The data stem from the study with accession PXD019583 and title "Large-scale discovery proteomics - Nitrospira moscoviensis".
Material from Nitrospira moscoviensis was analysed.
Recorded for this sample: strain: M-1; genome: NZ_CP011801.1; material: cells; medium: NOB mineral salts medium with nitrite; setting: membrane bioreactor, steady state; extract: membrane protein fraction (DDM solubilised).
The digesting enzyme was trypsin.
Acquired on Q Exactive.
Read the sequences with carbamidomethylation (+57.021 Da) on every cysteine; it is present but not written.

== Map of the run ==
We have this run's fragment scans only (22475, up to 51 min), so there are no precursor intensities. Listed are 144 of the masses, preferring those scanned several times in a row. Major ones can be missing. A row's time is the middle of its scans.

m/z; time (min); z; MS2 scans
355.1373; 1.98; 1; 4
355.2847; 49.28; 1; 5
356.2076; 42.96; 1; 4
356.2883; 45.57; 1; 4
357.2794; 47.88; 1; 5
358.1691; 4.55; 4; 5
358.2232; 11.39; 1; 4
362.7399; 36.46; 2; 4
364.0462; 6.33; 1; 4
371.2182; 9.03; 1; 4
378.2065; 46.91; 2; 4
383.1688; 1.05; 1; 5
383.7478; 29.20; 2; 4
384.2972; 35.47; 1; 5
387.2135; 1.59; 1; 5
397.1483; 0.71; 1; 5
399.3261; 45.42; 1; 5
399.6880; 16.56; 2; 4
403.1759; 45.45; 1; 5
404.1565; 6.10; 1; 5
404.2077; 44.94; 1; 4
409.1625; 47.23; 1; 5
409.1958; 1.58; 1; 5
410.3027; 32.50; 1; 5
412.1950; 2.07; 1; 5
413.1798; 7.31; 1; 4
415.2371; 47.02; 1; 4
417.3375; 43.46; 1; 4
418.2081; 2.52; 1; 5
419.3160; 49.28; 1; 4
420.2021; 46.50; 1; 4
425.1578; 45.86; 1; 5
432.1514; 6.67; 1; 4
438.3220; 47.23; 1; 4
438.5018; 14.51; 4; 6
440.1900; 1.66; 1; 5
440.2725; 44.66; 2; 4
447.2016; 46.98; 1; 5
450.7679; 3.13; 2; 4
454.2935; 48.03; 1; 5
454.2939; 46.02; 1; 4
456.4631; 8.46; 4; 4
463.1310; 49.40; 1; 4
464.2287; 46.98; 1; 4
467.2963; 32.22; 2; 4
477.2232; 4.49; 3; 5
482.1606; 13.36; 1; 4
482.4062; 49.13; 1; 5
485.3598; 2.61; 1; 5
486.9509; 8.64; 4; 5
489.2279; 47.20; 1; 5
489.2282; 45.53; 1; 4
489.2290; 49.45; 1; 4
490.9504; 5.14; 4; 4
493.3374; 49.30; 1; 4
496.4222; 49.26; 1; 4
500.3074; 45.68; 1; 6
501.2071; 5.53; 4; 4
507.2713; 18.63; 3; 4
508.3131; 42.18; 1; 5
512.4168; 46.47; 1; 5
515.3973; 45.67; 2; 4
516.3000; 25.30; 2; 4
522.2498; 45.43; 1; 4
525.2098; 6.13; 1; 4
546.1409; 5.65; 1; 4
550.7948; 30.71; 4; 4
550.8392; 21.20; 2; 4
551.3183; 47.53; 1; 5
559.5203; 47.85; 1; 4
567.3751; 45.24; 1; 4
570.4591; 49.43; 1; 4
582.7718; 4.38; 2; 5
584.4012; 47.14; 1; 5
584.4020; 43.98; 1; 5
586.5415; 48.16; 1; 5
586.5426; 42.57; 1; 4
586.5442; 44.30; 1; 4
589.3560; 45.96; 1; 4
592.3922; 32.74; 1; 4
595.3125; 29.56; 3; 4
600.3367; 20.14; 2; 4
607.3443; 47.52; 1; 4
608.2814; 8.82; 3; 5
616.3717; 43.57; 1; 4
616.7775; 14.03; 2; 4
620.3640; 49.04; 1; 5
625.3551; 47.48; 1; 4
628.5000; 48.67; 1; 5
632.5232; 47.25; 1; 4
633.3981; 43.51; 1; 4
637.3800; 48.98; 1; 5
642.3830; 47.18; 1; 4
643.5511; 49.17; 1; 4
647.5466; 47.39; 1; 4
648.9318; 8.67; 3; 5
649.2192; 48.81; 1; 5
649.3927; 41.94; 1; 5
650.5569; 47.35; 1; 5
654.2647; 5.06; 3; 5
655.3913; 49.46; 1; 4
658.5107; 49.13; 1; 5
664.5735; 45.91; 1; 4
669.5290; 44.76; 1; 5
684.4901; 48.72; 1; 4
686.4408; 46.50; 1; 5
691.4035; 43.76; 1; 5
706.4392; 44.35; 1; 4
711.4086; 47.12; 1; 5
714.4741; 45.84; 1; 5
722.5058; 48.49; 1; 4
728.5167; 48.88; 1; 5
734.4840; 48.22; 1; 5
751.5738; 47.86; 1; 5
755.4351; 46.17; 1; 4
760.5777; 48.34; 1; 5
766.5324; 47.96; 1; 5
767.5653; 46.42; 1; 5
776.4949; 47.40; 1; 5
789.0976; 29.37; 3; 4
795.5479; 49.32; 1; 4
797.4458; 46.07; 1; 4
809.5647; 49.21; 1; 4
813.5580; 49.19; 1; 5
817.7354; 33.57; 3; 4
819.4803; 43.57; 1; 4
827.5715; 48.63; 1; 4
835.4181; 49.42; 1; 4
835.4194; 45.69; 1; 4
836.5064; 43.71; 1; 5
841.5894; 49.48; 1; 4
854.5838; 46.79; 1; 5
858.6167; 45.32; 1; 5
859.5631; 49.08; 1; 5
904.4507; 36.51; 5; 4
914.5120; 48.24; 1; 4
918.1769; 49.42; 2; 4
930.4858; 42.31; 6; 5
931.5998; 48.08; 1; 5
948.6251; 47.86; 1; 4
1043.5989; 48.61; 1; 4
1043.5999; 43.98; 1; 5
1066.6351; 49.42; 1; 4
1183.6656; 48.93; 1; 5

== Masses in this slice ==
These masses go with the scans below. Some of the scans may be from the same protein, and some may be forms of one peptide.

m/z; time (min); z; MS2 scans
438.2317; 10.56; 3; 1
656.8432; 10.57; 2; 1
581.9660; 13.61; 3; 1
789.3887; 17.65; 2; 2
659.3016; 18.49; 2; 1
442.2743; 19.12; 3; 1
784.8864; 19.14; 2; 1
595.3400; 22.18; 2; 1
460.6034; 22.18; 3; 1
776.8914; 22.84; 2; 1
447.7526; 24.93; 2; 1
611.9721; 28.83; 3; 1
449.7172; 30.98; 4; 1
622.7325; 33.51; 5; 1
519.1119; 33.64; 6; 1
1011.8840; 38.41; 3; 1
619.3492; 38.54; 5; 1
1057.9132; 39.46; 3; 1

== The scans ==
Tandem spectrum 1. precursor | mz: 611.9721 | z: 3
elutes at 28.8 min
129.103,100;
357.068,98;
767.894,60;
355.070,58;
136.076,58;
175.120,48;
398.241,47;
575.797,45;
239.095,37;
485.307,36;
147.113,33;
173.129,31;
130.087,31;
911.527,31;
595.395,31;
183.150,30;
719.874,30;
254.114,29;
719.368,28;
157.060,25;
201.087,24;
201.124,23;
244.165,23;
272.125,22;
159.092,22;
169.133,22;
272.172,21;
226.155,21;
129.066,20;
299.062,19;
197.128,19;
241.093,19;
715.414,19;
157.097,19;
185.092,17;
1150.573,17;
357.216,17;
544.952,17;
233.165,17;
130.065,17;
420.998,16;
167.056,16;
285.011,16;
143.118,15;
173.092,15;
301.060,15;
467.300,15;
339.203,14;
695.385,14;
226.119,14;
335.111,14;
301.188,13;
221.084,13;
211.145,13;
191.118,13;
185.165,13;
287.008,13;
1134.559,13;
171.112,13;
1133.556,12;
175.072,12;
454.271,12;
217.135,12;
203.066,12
Identified fragments:
175.120: y_1
272.172: y_2
1150.573: y_8
575.797: y_8^2
719.368: y_11^2
767.894: y_12^2
203.066: b_2
1133.556: y_8-17
175.072: a_2
272.125: a_3
136.076: imm. Y
159.092: imm. W
719.874: y_11^2 13C
1134.559: y_8-17 13C
Proposed peptide: SDPPSSIPFEWYRPR (90%)

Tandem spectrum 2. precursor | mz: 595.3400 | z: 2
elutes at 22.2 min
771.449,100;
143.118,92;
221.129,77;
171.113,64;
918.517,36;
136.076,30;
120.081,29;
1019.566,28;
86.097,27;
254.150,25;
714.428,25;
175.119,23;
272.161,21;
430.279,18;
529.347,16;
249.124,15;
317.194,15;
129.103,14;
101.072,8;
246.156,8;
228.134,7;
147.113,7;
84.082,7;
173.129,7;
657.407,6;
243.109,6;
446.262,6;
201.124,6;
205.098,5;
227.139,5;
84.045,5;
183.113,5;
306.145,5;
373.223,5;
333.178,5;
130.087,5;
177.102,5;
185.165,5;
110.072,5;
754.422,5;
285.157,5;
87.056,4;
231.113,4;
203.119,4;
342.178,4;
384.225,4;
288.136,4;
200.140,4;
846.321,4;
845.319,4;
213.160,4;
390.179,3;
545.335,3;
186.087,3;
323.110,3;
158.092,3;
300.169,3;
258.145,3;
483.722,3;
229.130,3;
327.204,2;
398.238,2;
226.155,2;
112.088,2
Identified fragments:
175.119: y_1
246.156: y_2
317.194: y_3
430.279: y_4
529.347: y_5
657.407: y_6
714.428: y_7
771.449: y_8
918.517: y_9
1019.566: y_10
171.113: b_2
272.161: b_3
158.092: y_1-17
229.130: y_2-17
300.169: y_3-17
754.422: y_8-17
254.150: b_3-18
143.118: a_2
173.129: internal VT-28
177.102: internal FG-28
183.113: internal VT-18
185.165: internal VL-28
186.087: internal GQ
200.140: internal QV-28
201.124: internal VT
205.098: internal FG
213.160: internal VL
221.129: internal TF-28
228.134: internal QV
231.113: internal TF-18
243.109: internal GGQ
249.124: internal TF
285.157: internal GQV
288.136: internal TFG-18
306.145: internal TFG
342.178: internal GGQV
390.179: internal FGGQ
398.238: internal GQVL
84.045: imm. Q-17
86.097: imm. L/I
101.072: imm. Q
112.088: imm. R-17
120.081: imm. F
Proposed peptide: AVTFGGQVLAAR (99%)

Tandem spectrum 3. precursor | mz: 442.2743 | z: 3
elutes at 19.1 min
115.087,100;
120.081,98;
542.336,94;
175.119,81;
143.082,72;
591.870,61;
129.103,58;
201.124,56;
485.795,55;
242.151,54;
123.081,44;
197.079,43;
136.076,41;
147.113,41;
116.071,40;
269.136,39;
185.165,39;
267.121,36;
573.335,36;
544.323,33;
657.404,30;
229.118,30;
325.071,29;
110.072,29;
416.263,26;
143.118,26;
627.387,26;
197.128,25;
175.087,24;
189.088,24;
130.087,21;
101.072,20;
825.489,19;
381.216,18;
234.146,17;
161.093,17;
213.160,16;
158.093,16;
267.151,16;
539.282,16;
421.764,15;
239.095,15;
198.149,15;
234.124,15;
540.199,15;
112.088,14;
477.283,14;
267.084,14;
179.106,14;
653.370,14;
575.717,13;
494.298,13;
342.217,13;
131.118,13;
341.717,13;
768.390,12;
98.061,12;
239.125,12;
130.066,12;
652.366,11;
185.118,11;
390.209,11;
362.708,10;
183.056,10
Identified fragments:
175.119: y_1
573.335: y_5
421.764: y_7^2
485.795: y_8^2
542.336: y_9^2
591.870: y_10^2
627.387: y_11^2
143.082: b_2
242.151: b_3
158.093: y_1-17
825.489: y_7-17
477.283: y_8-17^2
416.263: b_8-18^2
115.087: a_2
101.072: imm. Q
112.088: imm. R-17
Proposed peptide: AAVLQLRPLSTR (99%)

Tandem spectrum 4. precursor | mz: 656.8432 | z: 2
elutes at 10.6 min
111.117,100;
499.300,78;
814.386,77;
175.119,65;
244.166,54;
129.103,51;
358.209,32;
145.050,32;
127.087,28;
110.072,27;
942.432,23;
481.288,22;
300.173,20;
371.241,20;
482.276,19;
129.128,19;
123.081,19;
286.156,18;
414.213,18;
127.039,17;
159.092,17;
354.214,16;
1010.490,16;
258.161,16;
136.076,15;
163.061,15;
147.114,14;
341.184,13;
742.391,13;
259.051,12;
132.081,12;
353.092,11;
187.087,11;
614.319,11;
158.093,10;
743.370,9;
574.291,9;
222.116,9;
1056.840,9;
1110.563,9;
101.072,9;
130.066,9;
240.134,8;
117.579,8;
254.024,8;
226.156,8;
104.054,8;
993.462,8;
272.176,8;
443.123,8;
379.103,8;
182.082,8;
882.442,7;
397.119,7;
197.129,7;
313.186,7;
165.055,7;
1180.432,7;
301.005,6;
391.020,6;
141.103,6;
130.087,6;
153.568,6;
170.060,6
Identified fragments:
175.119: y_1
371.241: y_3
499.300: y_4
743.370: y_6
286.156: b_2
414.213: b_3
814.386: b_6
158.093: y_1-17
354.214: y_3-17
481.288: y_4-18
482.276: y_4-17
882.442: y_7-17
258.161: a_2
101.072: imm. Q
159.092: imm. W
Proposed peptide: VWQREDQPVR (99%)

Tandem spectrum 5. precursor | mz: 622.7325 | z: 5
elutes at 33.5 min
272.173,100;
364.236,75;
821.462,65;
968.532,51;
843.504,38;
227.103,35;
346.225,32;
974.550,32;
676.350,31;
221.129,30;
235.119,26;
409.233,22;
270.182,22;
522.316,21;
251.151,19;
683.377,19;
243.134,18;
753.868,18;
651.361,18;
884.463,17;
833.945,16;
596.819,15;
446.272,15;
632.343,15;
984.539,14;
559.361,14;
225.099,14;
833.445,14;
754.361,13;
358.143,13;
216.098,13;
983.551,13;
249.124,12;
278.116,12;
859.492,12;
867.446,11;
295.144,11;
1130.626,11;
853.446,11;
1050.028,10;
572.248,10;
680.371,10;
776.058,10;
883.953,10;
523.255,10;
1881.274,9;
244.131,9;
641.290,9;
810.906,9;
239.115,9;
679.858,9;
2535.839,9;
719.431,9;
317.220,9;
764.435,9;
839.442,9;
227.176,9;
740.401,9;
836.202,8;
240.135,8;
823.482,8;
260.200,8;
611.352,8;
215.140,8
Identified fragments:
272.173: y_2
409.233: y_3
522.316: y_4
651.361: y_5
764.435: y_6
821.462: y_7
968.532: y_8
596.819: y_10^2
632.343: y_11^2
227.176: b_2
364.236: b_3
839.442: b_7
753.868: b_12^2
680.371: y_12-17^2
346.225: b_3-18
215.140: internal LE-28
216.098: internal SQ
225.099: internal SH
235.119: internal HP
239.115: internal TH
243.134: internal LE
251.151: internal LH
Proposed peptide: LLHPSQYEWTHNLLIASHFGLELHPR selected as M+1 (60%); LLHPSQYEWTHN(+0.98)LLIASHFGLELHPR (40%)

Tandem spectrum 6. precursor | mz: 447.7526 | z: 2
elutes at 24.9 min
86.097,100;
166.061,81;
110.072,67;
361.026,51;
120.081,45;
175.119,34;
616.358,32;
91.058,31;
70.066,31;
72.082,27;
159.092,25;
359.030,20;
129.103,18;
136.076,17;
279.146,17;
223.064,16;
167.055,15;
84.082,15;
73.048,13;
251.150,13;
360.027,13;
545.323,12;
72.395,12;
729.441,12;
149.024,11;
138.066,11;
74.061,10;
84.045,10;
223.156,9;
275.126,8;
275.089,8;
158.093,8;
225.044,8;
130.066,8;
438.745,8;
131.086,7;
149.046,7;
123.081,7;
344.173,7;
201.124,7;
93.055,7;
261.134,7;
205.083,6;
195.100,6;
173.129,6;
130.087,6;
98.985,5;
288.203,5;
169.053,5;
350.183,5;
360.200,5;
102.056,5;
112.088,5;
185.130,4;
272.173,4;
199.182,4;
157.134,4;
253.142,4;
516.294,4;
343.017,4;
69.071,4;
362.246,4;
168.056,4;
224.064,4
Identified fragments:
175.119: y_1
545.323: y_4
616.358: y_5
729.441: y_6
166.061: b_1
279.146: b_2
350.183: b_3
158.093: y_1-17
344.173: y_2-17
261.134: b_2-18
516.294: b_5-18
138.066: a_1
251.150: a_2
438.745: precursor-18^2
157.134: internal LA-28
185.130: internal LA
86.097: imm. L/I
110.072: imm. H
112.088: imm. R-17
159.092: imm. W
Proposed peptide: (+27.99)-HLAALWR (90%)

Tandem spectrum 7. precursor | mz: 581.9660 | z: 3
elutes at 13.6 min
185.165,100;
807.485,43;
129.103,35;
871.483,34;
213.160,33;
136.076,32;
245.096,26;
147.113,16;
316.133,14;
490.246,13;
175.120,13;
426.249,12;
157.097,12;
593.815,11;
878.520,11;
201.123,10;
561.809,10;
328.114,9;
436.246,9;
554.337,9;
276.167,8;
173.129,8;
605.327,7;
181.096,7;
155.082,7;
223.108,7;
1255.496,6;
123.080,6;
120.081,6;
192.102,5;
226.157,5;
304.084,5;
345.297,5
Identified fragments:
175.120: y_1
490.246: y_4
871.483: y_8
436.246: y_8^2
593.815: y_11^2
213.160: b_2
426.249: y_4-64
807.485: y_8-64
878.520: y_9-64
561.809: y_11-64^2
185.165: a_2
316.133: internal PM(+15.99)A
Proposed peptide: LVEESPM(+15.99)APGVKPM(+15.99)AR (90%)

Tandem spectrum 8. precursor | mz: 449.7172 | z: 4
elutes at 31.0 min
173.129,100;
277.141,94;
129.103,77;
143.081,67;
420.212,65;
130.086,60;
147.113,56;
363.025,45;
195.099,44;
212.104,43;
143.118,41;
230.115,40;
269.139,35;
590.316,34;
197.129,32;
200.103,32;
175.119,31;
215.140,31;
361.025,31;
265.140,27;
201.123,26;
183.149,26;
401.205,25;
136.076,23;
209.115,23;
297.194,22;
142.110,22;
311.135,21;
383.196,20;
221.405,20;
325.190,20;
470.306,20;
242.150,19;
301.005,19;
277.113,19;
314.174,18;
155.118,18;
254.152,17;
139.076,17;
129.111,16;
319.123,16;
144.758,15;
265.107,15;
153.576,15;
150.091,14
Identified fragments: none made
Proposed peptide: unknown

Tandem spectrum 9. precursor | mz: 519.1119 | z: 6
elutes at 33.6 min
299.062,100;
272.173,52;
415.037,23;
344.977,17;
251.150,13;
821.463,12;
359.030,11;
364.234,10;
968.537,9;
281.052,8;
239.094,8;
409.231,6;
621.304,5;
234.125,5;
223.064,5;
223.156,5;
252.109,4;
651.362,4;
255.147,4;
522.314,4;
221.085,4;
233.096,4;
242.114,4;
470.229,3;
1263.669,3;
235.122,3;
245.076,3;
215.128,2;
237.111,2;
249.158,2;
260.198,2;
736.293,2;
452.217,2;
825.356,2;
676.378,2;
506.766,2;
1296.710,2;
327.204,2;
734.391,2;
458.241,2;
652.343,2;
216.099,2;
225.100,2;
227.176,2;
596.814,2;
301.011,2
Identified fragments:
272.173: y_2
409.231: y_3
522.314: y_4
651.362: y_5
821.463: y_7
968.537: y_8
596.814: y_10^2
1263.669: y_11
227.176: b_2
364.234: b_3
676.378: b_6
255.147: y_2-17
Proposed peptide: LLHPSQYEWTHNLLIASHFGLELHPR selected as M+1 (90%)

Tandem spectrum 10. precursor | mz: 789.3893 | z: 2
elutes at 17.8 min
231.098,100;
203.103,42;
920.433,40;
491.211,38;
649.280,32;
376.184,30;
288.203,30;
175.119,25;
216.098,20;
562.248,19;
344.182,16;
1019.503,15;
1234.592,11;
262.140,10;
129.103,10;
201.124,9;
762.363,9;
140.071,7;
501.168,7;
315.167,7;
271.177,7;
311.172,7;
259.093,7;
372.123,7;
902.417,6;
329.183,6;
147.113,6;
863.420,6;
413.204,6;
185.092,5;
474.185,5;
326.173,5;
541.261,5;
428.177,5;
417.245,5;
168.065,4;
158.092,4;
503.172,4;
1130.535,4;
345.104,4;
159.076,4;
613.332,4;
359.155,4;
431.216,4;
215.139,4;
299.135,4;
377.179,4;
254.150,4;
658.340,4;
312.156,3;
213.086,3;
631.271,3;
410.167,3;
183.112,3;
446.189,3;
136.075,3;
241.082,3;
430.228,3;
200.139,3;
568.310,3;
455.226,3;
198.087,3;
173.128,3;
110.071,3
Identified fragments:
175.119: y_1
417.245: y_3
231.098: b_2
344.182: b_3
431.216: b_4
158.092: y_1-17
213.086: b_2-18
326.173: b_3-18
413.204: b_4-18
203.103: a_2
Proposed peptide: TELSGCLRPM(+15.99)IER (40%)

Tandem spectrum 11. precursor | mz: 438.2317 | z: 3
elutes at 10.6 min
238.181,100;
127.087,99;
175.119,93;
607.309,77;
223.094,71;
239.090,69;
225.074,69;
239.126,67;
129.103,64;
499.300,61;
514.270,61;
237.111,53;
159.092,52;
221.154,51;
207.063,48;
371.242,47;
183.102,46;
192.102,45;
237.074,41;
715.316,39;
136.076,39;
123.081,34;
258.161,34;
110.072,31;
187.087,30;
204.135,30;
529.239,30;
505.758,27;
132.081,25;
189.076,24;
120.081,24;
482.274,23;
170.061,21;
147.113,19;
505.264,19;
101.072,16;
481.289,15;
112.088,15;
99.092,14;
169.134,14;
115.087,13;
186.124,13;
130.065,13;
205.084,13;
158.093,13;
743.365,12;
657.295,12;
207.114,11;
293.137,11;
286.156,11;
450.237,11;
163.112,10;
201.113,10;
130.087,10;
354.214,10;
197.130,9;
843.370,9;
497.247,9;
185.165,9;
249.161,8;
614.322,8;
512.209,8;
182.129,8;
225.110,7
The same neutral mass as scan 4, in a different charge state and at about the same time. The peaks in common include that scan's b_2, y_1, y_3, y_4 and y_6.
Identified fragments:
175.119: y_1
371.242: y_3
186.124: y_3^2
499.300: y_4
614.322: y_5
743.365: y_6
450.237: y_7^2
514.270: y_8^2
607.309: y_9^2
286.156: b_2
158.093: y_1-17
354.214: y_3-17
481.289: y_4-18
482.274: y_4-17
505.264: y_8-18^2
505.758: y_8-17^2
258.161: a_2
529.239: internal QRED
101.072: imm. Q
112.088: imm. R-17
159.092: imm. W
Proposed peptide: VWQREDQPVR (99%)

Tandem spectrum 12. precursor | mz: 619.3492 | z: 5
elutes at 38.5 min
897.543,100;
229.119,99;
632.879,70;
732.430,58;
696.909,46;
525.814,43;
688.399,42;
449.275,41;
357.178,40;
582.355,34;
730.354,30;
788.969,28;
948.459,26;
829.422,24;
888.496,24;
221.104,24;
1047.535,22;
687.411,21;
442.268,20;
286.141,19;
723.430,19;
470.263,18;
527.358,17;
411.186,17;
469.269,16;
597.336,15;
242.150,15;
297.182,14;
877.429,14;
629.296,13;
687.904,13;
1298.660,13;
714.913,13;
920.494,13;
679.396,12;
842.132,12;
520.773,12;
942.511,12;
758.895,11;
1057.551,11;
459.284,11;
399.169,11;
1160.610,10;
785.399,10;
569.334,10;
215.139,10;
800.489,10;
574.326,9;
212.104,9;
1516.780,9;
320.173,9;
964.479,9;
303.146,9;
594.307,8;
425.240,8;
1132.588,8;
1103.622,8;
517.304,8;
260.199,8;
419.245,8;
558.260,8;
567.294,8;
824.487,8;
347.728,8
Identified fragments:
347.728: y_5^2
469.269: y_7^2
525.814: y_8^2
582.355: y_9^2
632.879: y_10^2
696.909: y_11^2
732.430: y_12^2
788.969: y_13^2
824.487: y_14^2
842.132: y_21^3
242.150: b_3
357.178: b_4
470.263: b_5
569.334: b_6
888.496: b_8
1516.780: b_14
758.895: b_14^2
517.304: y_8-17^2
687.904: y_11-18^2
688.399: y_11-17^2
723.430: y_12-18^2
442.268: a_5
215.139: internal TL
229.119: internal LD
286.141: internal GLD
320.173: internal YR
411.186: internal PPTD
558.260: internal PPTDF
629.296: internal PPTDFA
Proposed peptide: AGLDLVYRPPTDFALAQTLLNELHLRR (99%)

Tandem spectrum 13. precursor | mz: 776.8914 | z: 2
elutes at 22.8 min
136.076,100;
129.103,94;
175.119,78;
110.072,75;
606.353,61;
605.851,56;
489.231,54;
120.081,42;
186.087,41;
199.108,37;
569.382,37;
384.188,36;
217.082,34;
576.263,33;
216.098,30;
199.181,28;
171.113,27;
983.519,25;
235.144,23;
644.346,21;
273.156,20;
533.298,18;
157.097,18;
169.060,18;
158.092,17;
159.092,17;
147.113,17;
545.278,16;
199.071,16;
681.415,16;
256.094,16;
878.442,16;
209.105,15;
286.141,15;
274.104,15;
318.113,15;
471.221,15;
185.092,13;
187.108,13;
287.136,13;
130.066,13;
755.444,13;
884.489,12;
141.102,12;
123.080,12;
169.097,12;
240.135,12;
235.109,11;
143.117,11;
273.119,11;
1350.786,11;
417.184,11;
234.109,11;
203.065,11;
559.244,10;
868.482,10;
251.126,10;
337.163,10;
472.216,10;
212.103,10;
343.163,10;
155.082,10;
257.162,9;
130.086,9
Identified fragments:
234.109: y_2
489.231: y_5
576.263: y_6
545.278: b_5
644.346: b_6
878.442: b_8
216.098: y_2-18
217.082: y_2-17
273.119: y_3-18
274.104: y_3-17
471.221: y_5-18
286.141: internal SPT
287.136: internal TGQ
318.113: internal EGM
343.163: internal SPTG
384.188: internal PTGQ
417.184: internal EGMV
120.081: imm. F
Proposed peptide: VKEGMVFSVSPTGQS (90%)

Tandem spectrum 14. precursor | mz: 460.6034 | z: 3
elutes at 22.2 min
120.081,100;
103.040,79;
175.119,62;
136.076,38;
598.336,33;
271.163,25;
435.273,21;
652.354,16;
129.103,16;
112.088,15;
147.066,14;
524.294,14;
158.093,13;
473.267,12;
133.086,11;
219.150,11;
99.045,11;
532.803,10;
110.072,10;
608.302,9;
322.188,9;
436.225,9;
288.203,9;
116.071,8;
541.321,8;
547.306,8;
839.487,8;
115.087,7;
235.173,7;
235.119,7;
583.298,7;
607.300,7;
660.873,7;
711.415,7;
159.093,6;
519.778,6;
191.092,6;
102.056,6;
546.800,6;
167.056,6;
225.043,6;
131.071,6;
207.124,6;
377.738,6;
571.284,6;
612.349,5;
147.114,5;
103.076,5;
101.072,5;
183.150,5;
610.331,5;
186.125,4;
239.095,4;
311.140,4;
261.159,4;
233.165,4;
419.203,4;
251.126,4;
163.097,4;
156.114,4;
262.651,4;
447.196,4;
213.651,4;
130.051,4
Identified fragments:
175.119: y_1
288.203: y_2
435.273: y_3
598.336: y_4
711.415: y_5
839.487: y_6
612.349: y_9^2
213.651: b_3^2
541.321: b_4
271.163: b_4^2
473.267: b_7^2
546.800: b_8^2
158.093: y_1-17
524.294: b_4-17
262.651: b_4-17^2
652.354: b_5-17
233.165: internal FL-28
261.159: internal FL
311.140: internal YF
101.072: imm. Q
112.088: imm. R-17
120.081: imm. F
136.076: imm. Y
547.306: b_8^2 13C
Proposed peptide: RLRDQIYFLR (99%)

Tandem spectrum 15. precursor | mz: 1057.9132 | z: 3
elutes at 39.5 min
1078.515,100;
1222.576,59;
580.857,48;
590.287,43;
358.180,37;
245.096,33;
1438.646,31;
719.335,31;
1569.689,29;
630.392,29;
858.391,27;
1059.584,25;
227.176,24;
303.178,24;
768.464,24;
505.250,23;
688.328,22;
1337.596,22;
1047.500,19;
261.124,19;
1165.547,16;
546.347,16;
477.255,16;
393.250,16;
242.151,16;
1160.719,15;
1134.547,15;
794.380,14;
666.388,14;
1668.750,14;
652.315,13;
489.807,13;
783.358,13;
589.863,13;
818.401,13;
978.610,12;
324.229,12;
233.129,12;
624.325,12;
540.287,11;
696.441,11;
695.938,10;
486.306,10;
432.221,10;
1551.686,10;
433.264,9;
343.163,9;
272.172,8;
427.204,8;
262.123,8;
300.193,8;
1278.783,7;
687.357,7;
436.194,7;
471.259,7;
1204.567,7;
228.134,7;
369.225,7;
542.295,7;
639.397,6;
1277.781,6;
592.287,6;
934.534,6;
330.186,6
Identified fragments:
303.178: y_2
432.221: y_3
590.287: y_5
719.335: y_6
818.401: y_7
1078.515: y_9
1165.547: y_10
1222.576: y_11
1337.596: y_12
1438.646: y_13
1569.689: y_14
1668.750: y_15
227.176: b_2
768.464: b_8
433.264: b_9^2
978.610: b_10
489.807: b_10^2
546.347: b_11^2
589.863: b_12^2
1277.781: b_13
639.397: b_13^2
695.938: b_14^2
1204.567: y_11-18
1551.686: y_14-18
1160.719: b_12-18
580.857: b_12-18^2
630.392: b_13-18^2
233.129: internal PY-28
261.124: internal PY
300.193: internal LSV
324.229: internal PLL
343.163: internal PSSA
696.441: b_14^2 13C
1278.783: b_13 13C
Proposed peptide: LIAKPSSAPLLSVLLVMTDGSPYVEGTEQR (90%)

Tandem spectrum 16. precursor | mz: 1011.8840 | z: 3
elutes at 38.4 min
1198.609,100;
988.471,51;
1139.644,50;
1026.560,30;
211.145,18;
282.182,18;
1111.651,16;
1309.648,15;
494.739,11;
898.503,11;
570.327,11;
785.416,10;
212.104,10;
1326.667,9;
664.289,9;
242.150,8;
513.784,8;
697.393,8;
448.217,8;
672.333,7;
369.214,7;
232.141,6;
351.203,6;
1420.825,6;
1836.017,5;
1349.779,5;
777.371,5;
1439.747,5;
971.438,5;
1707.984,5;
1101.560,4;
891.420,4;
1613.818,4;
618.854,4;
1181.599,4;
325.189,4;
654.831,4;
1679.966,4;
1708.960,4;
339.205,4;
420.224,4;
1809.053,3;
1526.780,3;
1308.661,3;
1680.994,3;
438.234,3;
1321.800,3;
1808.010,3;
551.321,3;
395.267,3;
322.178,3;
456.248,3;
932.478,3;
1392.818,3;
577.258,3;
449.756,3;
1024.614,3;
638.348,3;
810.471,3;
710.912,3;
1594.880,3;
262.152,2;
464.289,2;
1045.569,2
Identified fragments:
232.141: y_2
448.217: y_4
577.258: y_5
664.289: y_6
777.371: y_7
891.420: y_8
988.471: y_9
494.739: y_9^2
1101.560: y_10
1198.609: y_11
1326.667: y_12
1439.747: y_13
1526.780: y_14
1613.818: y_15
672.333: b_6
785.416: b_7
898.503: b_8
449.756: b_8^2
1026.560: b_9
513.784: b_9^2
1139.644: b_10
570.327: b_10^2
618.854: b_11^2
1349.779: b_12
1420.825: b_13
710.912: b_13^2
1594.880: b_15
1707.984: b_16
1836.017: b_17
971.438: y_9-17
1308.661: y_12-18
1309.648: y_12-17
654.831: y_12-18^2
1111.651: a_10
1392.818: a_13
1679.966: a_16
211.145: internal LP
212.104: internal PN
242.150: internal LQ
282.182: internal PLA
325.189: internal IPN
339.205: internal QLP
369.214: internal PLAS
395.267: internal LPLA
456.248: internal PLASS
Proposed peptide: DGTRIEILQLPLASSLQPIPNLSESEGR (99%)

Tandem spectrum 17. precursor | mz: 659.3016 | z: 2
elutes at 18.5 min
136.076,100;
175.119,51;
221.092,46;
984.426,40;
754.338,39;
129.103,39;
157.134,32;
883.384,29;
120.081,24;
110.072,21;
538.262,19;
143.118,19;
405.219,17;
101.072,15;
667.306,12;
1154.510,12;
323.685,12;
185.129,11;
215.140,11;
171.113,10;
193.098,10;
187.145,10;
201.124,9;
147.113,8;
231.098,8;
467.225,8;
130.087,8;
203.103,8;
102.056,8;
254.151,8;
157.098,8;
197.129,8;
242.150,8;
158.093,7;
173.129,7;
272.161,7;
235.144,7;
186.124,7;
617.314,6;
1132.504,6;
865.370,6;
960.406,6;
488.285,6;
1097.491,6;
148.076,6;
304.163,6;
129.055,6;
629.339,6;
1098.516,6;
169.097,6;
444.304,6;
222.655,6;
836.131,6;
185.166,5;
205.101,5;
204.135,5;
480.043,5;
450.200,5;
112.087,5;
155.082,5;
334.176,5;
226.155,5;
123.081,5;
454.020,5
Identified fragments:
175.119: y_1
304.163: y_2
467.225: y_3
538.262: y_4
667.306: y_5
754.338: y_6
883.384: y_7
984.426: y_8
221.092: b_2
334.176: b_3
158.093: y_1-17
450.200: y_3-17
865.370: y_7-18
193.098: a_2
143.118: internal GL-28
171.113: internal GL
187.145: internal LT-28
197.129: internal LT-18
203.103: internal TE-28
215.140: internal LT
231.098: internal TE
254.151: internal GLT-18
272.161: internal GLT
102.056: imm. E
112.087: imm. R-17
136.076: imm. Y
Proposed peptide: YGLTESEAYER (99%)

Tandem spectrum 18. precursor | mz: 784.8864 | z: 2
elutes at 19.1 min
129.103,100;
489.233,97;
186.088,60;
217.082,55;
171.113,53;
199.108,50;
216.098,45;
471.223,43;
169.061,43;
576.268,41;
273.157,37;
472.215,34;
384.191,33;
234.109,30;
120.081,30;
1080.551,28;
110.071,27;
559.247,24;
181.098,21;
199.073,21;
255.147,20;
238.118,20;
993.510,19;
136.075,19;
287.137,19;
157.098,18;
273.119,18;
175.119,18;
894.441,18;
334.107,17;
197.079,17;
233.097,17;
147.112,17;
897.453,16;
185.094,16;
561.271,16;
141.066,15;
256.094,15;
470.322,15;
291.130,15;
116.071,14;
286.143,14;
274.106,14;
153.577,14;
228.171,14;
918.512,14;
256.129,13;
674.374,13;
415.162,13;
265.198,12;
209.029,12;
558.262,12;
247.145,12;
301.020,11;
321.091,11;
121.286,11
Compared with scan 13, this peptide measures about 15.99 Da heavier. Recurring here: scan 13's y_2, y_5 and y_6. Shifted by that mass: scan 13's b_5 to 561.271, b_8 to 894.441.
Identified fragments:
234.109: y_2
291.130: y_3
489.233: y_5
576.268: y_6
228.171: b_2
561.271: b_5
894.441: b_8
993.510: b_9
1080.551: b_10
216.098: y_2-18
217.082: y_2-17
273.119: y_3-18
274.106: y_3-17
471.223: y_5-18
238.118: internal PTG-18
256.129: internal PTG
286.143: internal SPT
287.137: internal TGQ
334.107: internal EGM(+15.99)
384.191: internal PTGQ
120.081: imm. F
Proposed peptide: VKEGM(+15.99)VFSVSPTGQS (99%)

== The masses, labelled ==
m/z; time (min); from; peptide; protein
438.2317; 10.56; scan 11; VWQREDQPVR; Putative Outer membrane lipoprotein Slp (A0A0K2G8S3)
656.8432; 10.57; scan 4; VWQREDQPVR; Putative Outer membrane lipoprotein Slp (A0A0K2G8S3)
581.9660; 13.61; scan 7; LVEESPM(+15.99)APGVKPM(+15.99)AR; Uncharacterized protein (A0A0K2G8Z6)
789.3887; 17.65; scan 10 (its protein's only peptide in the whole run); TELSGCLRPM(+15.99)IER (only a guess); sigZ, if the peptide is right (rests on one peptide)
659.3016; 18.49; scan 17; YGLTESEAYER; Uncharacterized protein (A0A0K2G8Z6)
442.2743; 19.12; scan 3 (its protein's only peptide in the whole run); AAVLQLRPLSTR; ATPase (AAA+ superfamily) (A0A0K2GH46) (rests on one peptide)
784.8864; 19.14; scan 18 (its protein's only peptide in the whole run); VKEGM(+15.99)VFSVSPTGQS; Multi-ubiquitin domain-containing protein (A0A0K2GAN8) (rests on one peptide)
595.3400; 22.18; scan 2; AVTFGGQVLAAR; Putative Outer membrane lipoprotein Slp (A0A0K2G8S3)
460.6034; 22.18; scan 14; RLRDQIYFLR; Uncharacterized protein (A0A0K2G8Z6)
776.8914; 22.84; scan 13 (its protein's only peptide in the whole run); VKEGMVFSVSPTGQS; Multi-ubiquitin domain-containing protein (A0A0K2GAN8) (rests on one peptide)
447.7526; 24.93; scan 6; (+27.99)-HLAALWR; Uncharacterized protein (A0A0K2G8Z6)
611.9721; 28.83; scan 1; SDPPSSIPFEWYRPR; Uncharacterized protein (A0A0K2G8Z6)
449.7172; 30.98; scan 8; not assigned; -
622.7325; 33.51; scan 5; LLHPSQYEWTHNLLIASHFGLELHPR selected as M+1 (uncertain); Uncharacterized protein (A0A0K2G8Z6)
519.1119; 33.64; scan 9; LLHPSQYEWTHNLLIASHFGLELHPR selected as M+1; Uncharacterized protein (A0A0K2G8Z6)
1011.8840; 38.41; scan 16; DGTRIEILQLPLASSLQPIPNLSESEGR; Putative Outer membrane lipoprotein Slp (A0A0K2G8S3)
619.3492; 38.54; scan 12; AGLDLVYRPPTDFALAQTLLNELHLRR; Uncharacterized protein (A0A0K2G8Z6)
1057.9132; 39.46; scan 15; LIAKPSSAPLLSVLLVMTDGSPYVEGTEQR; Uncharacterized protein (A0A0K2G8Z6)

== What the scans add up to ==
- Scans 1, 5, 6, 7, 9, 12, 14, 15 and 17: 8 peptides of Uncharacterized protein (NITMOv2_1004, A0A0K2G8Z6). These scans cover residues 96-125, 157-171, 217-232, 314-340, 511-536, 748-758, 786-792 and 976-985 of its 1050 residues.
- Scans 2, 4, 11 and 16: 3 peptides of Putative Outer membrane lipoprotein Slp (NITMOv2_0556, A0A0K2G8S3). These scans cover residues 51-62, 66-93 and 144-153 of its 176 residues.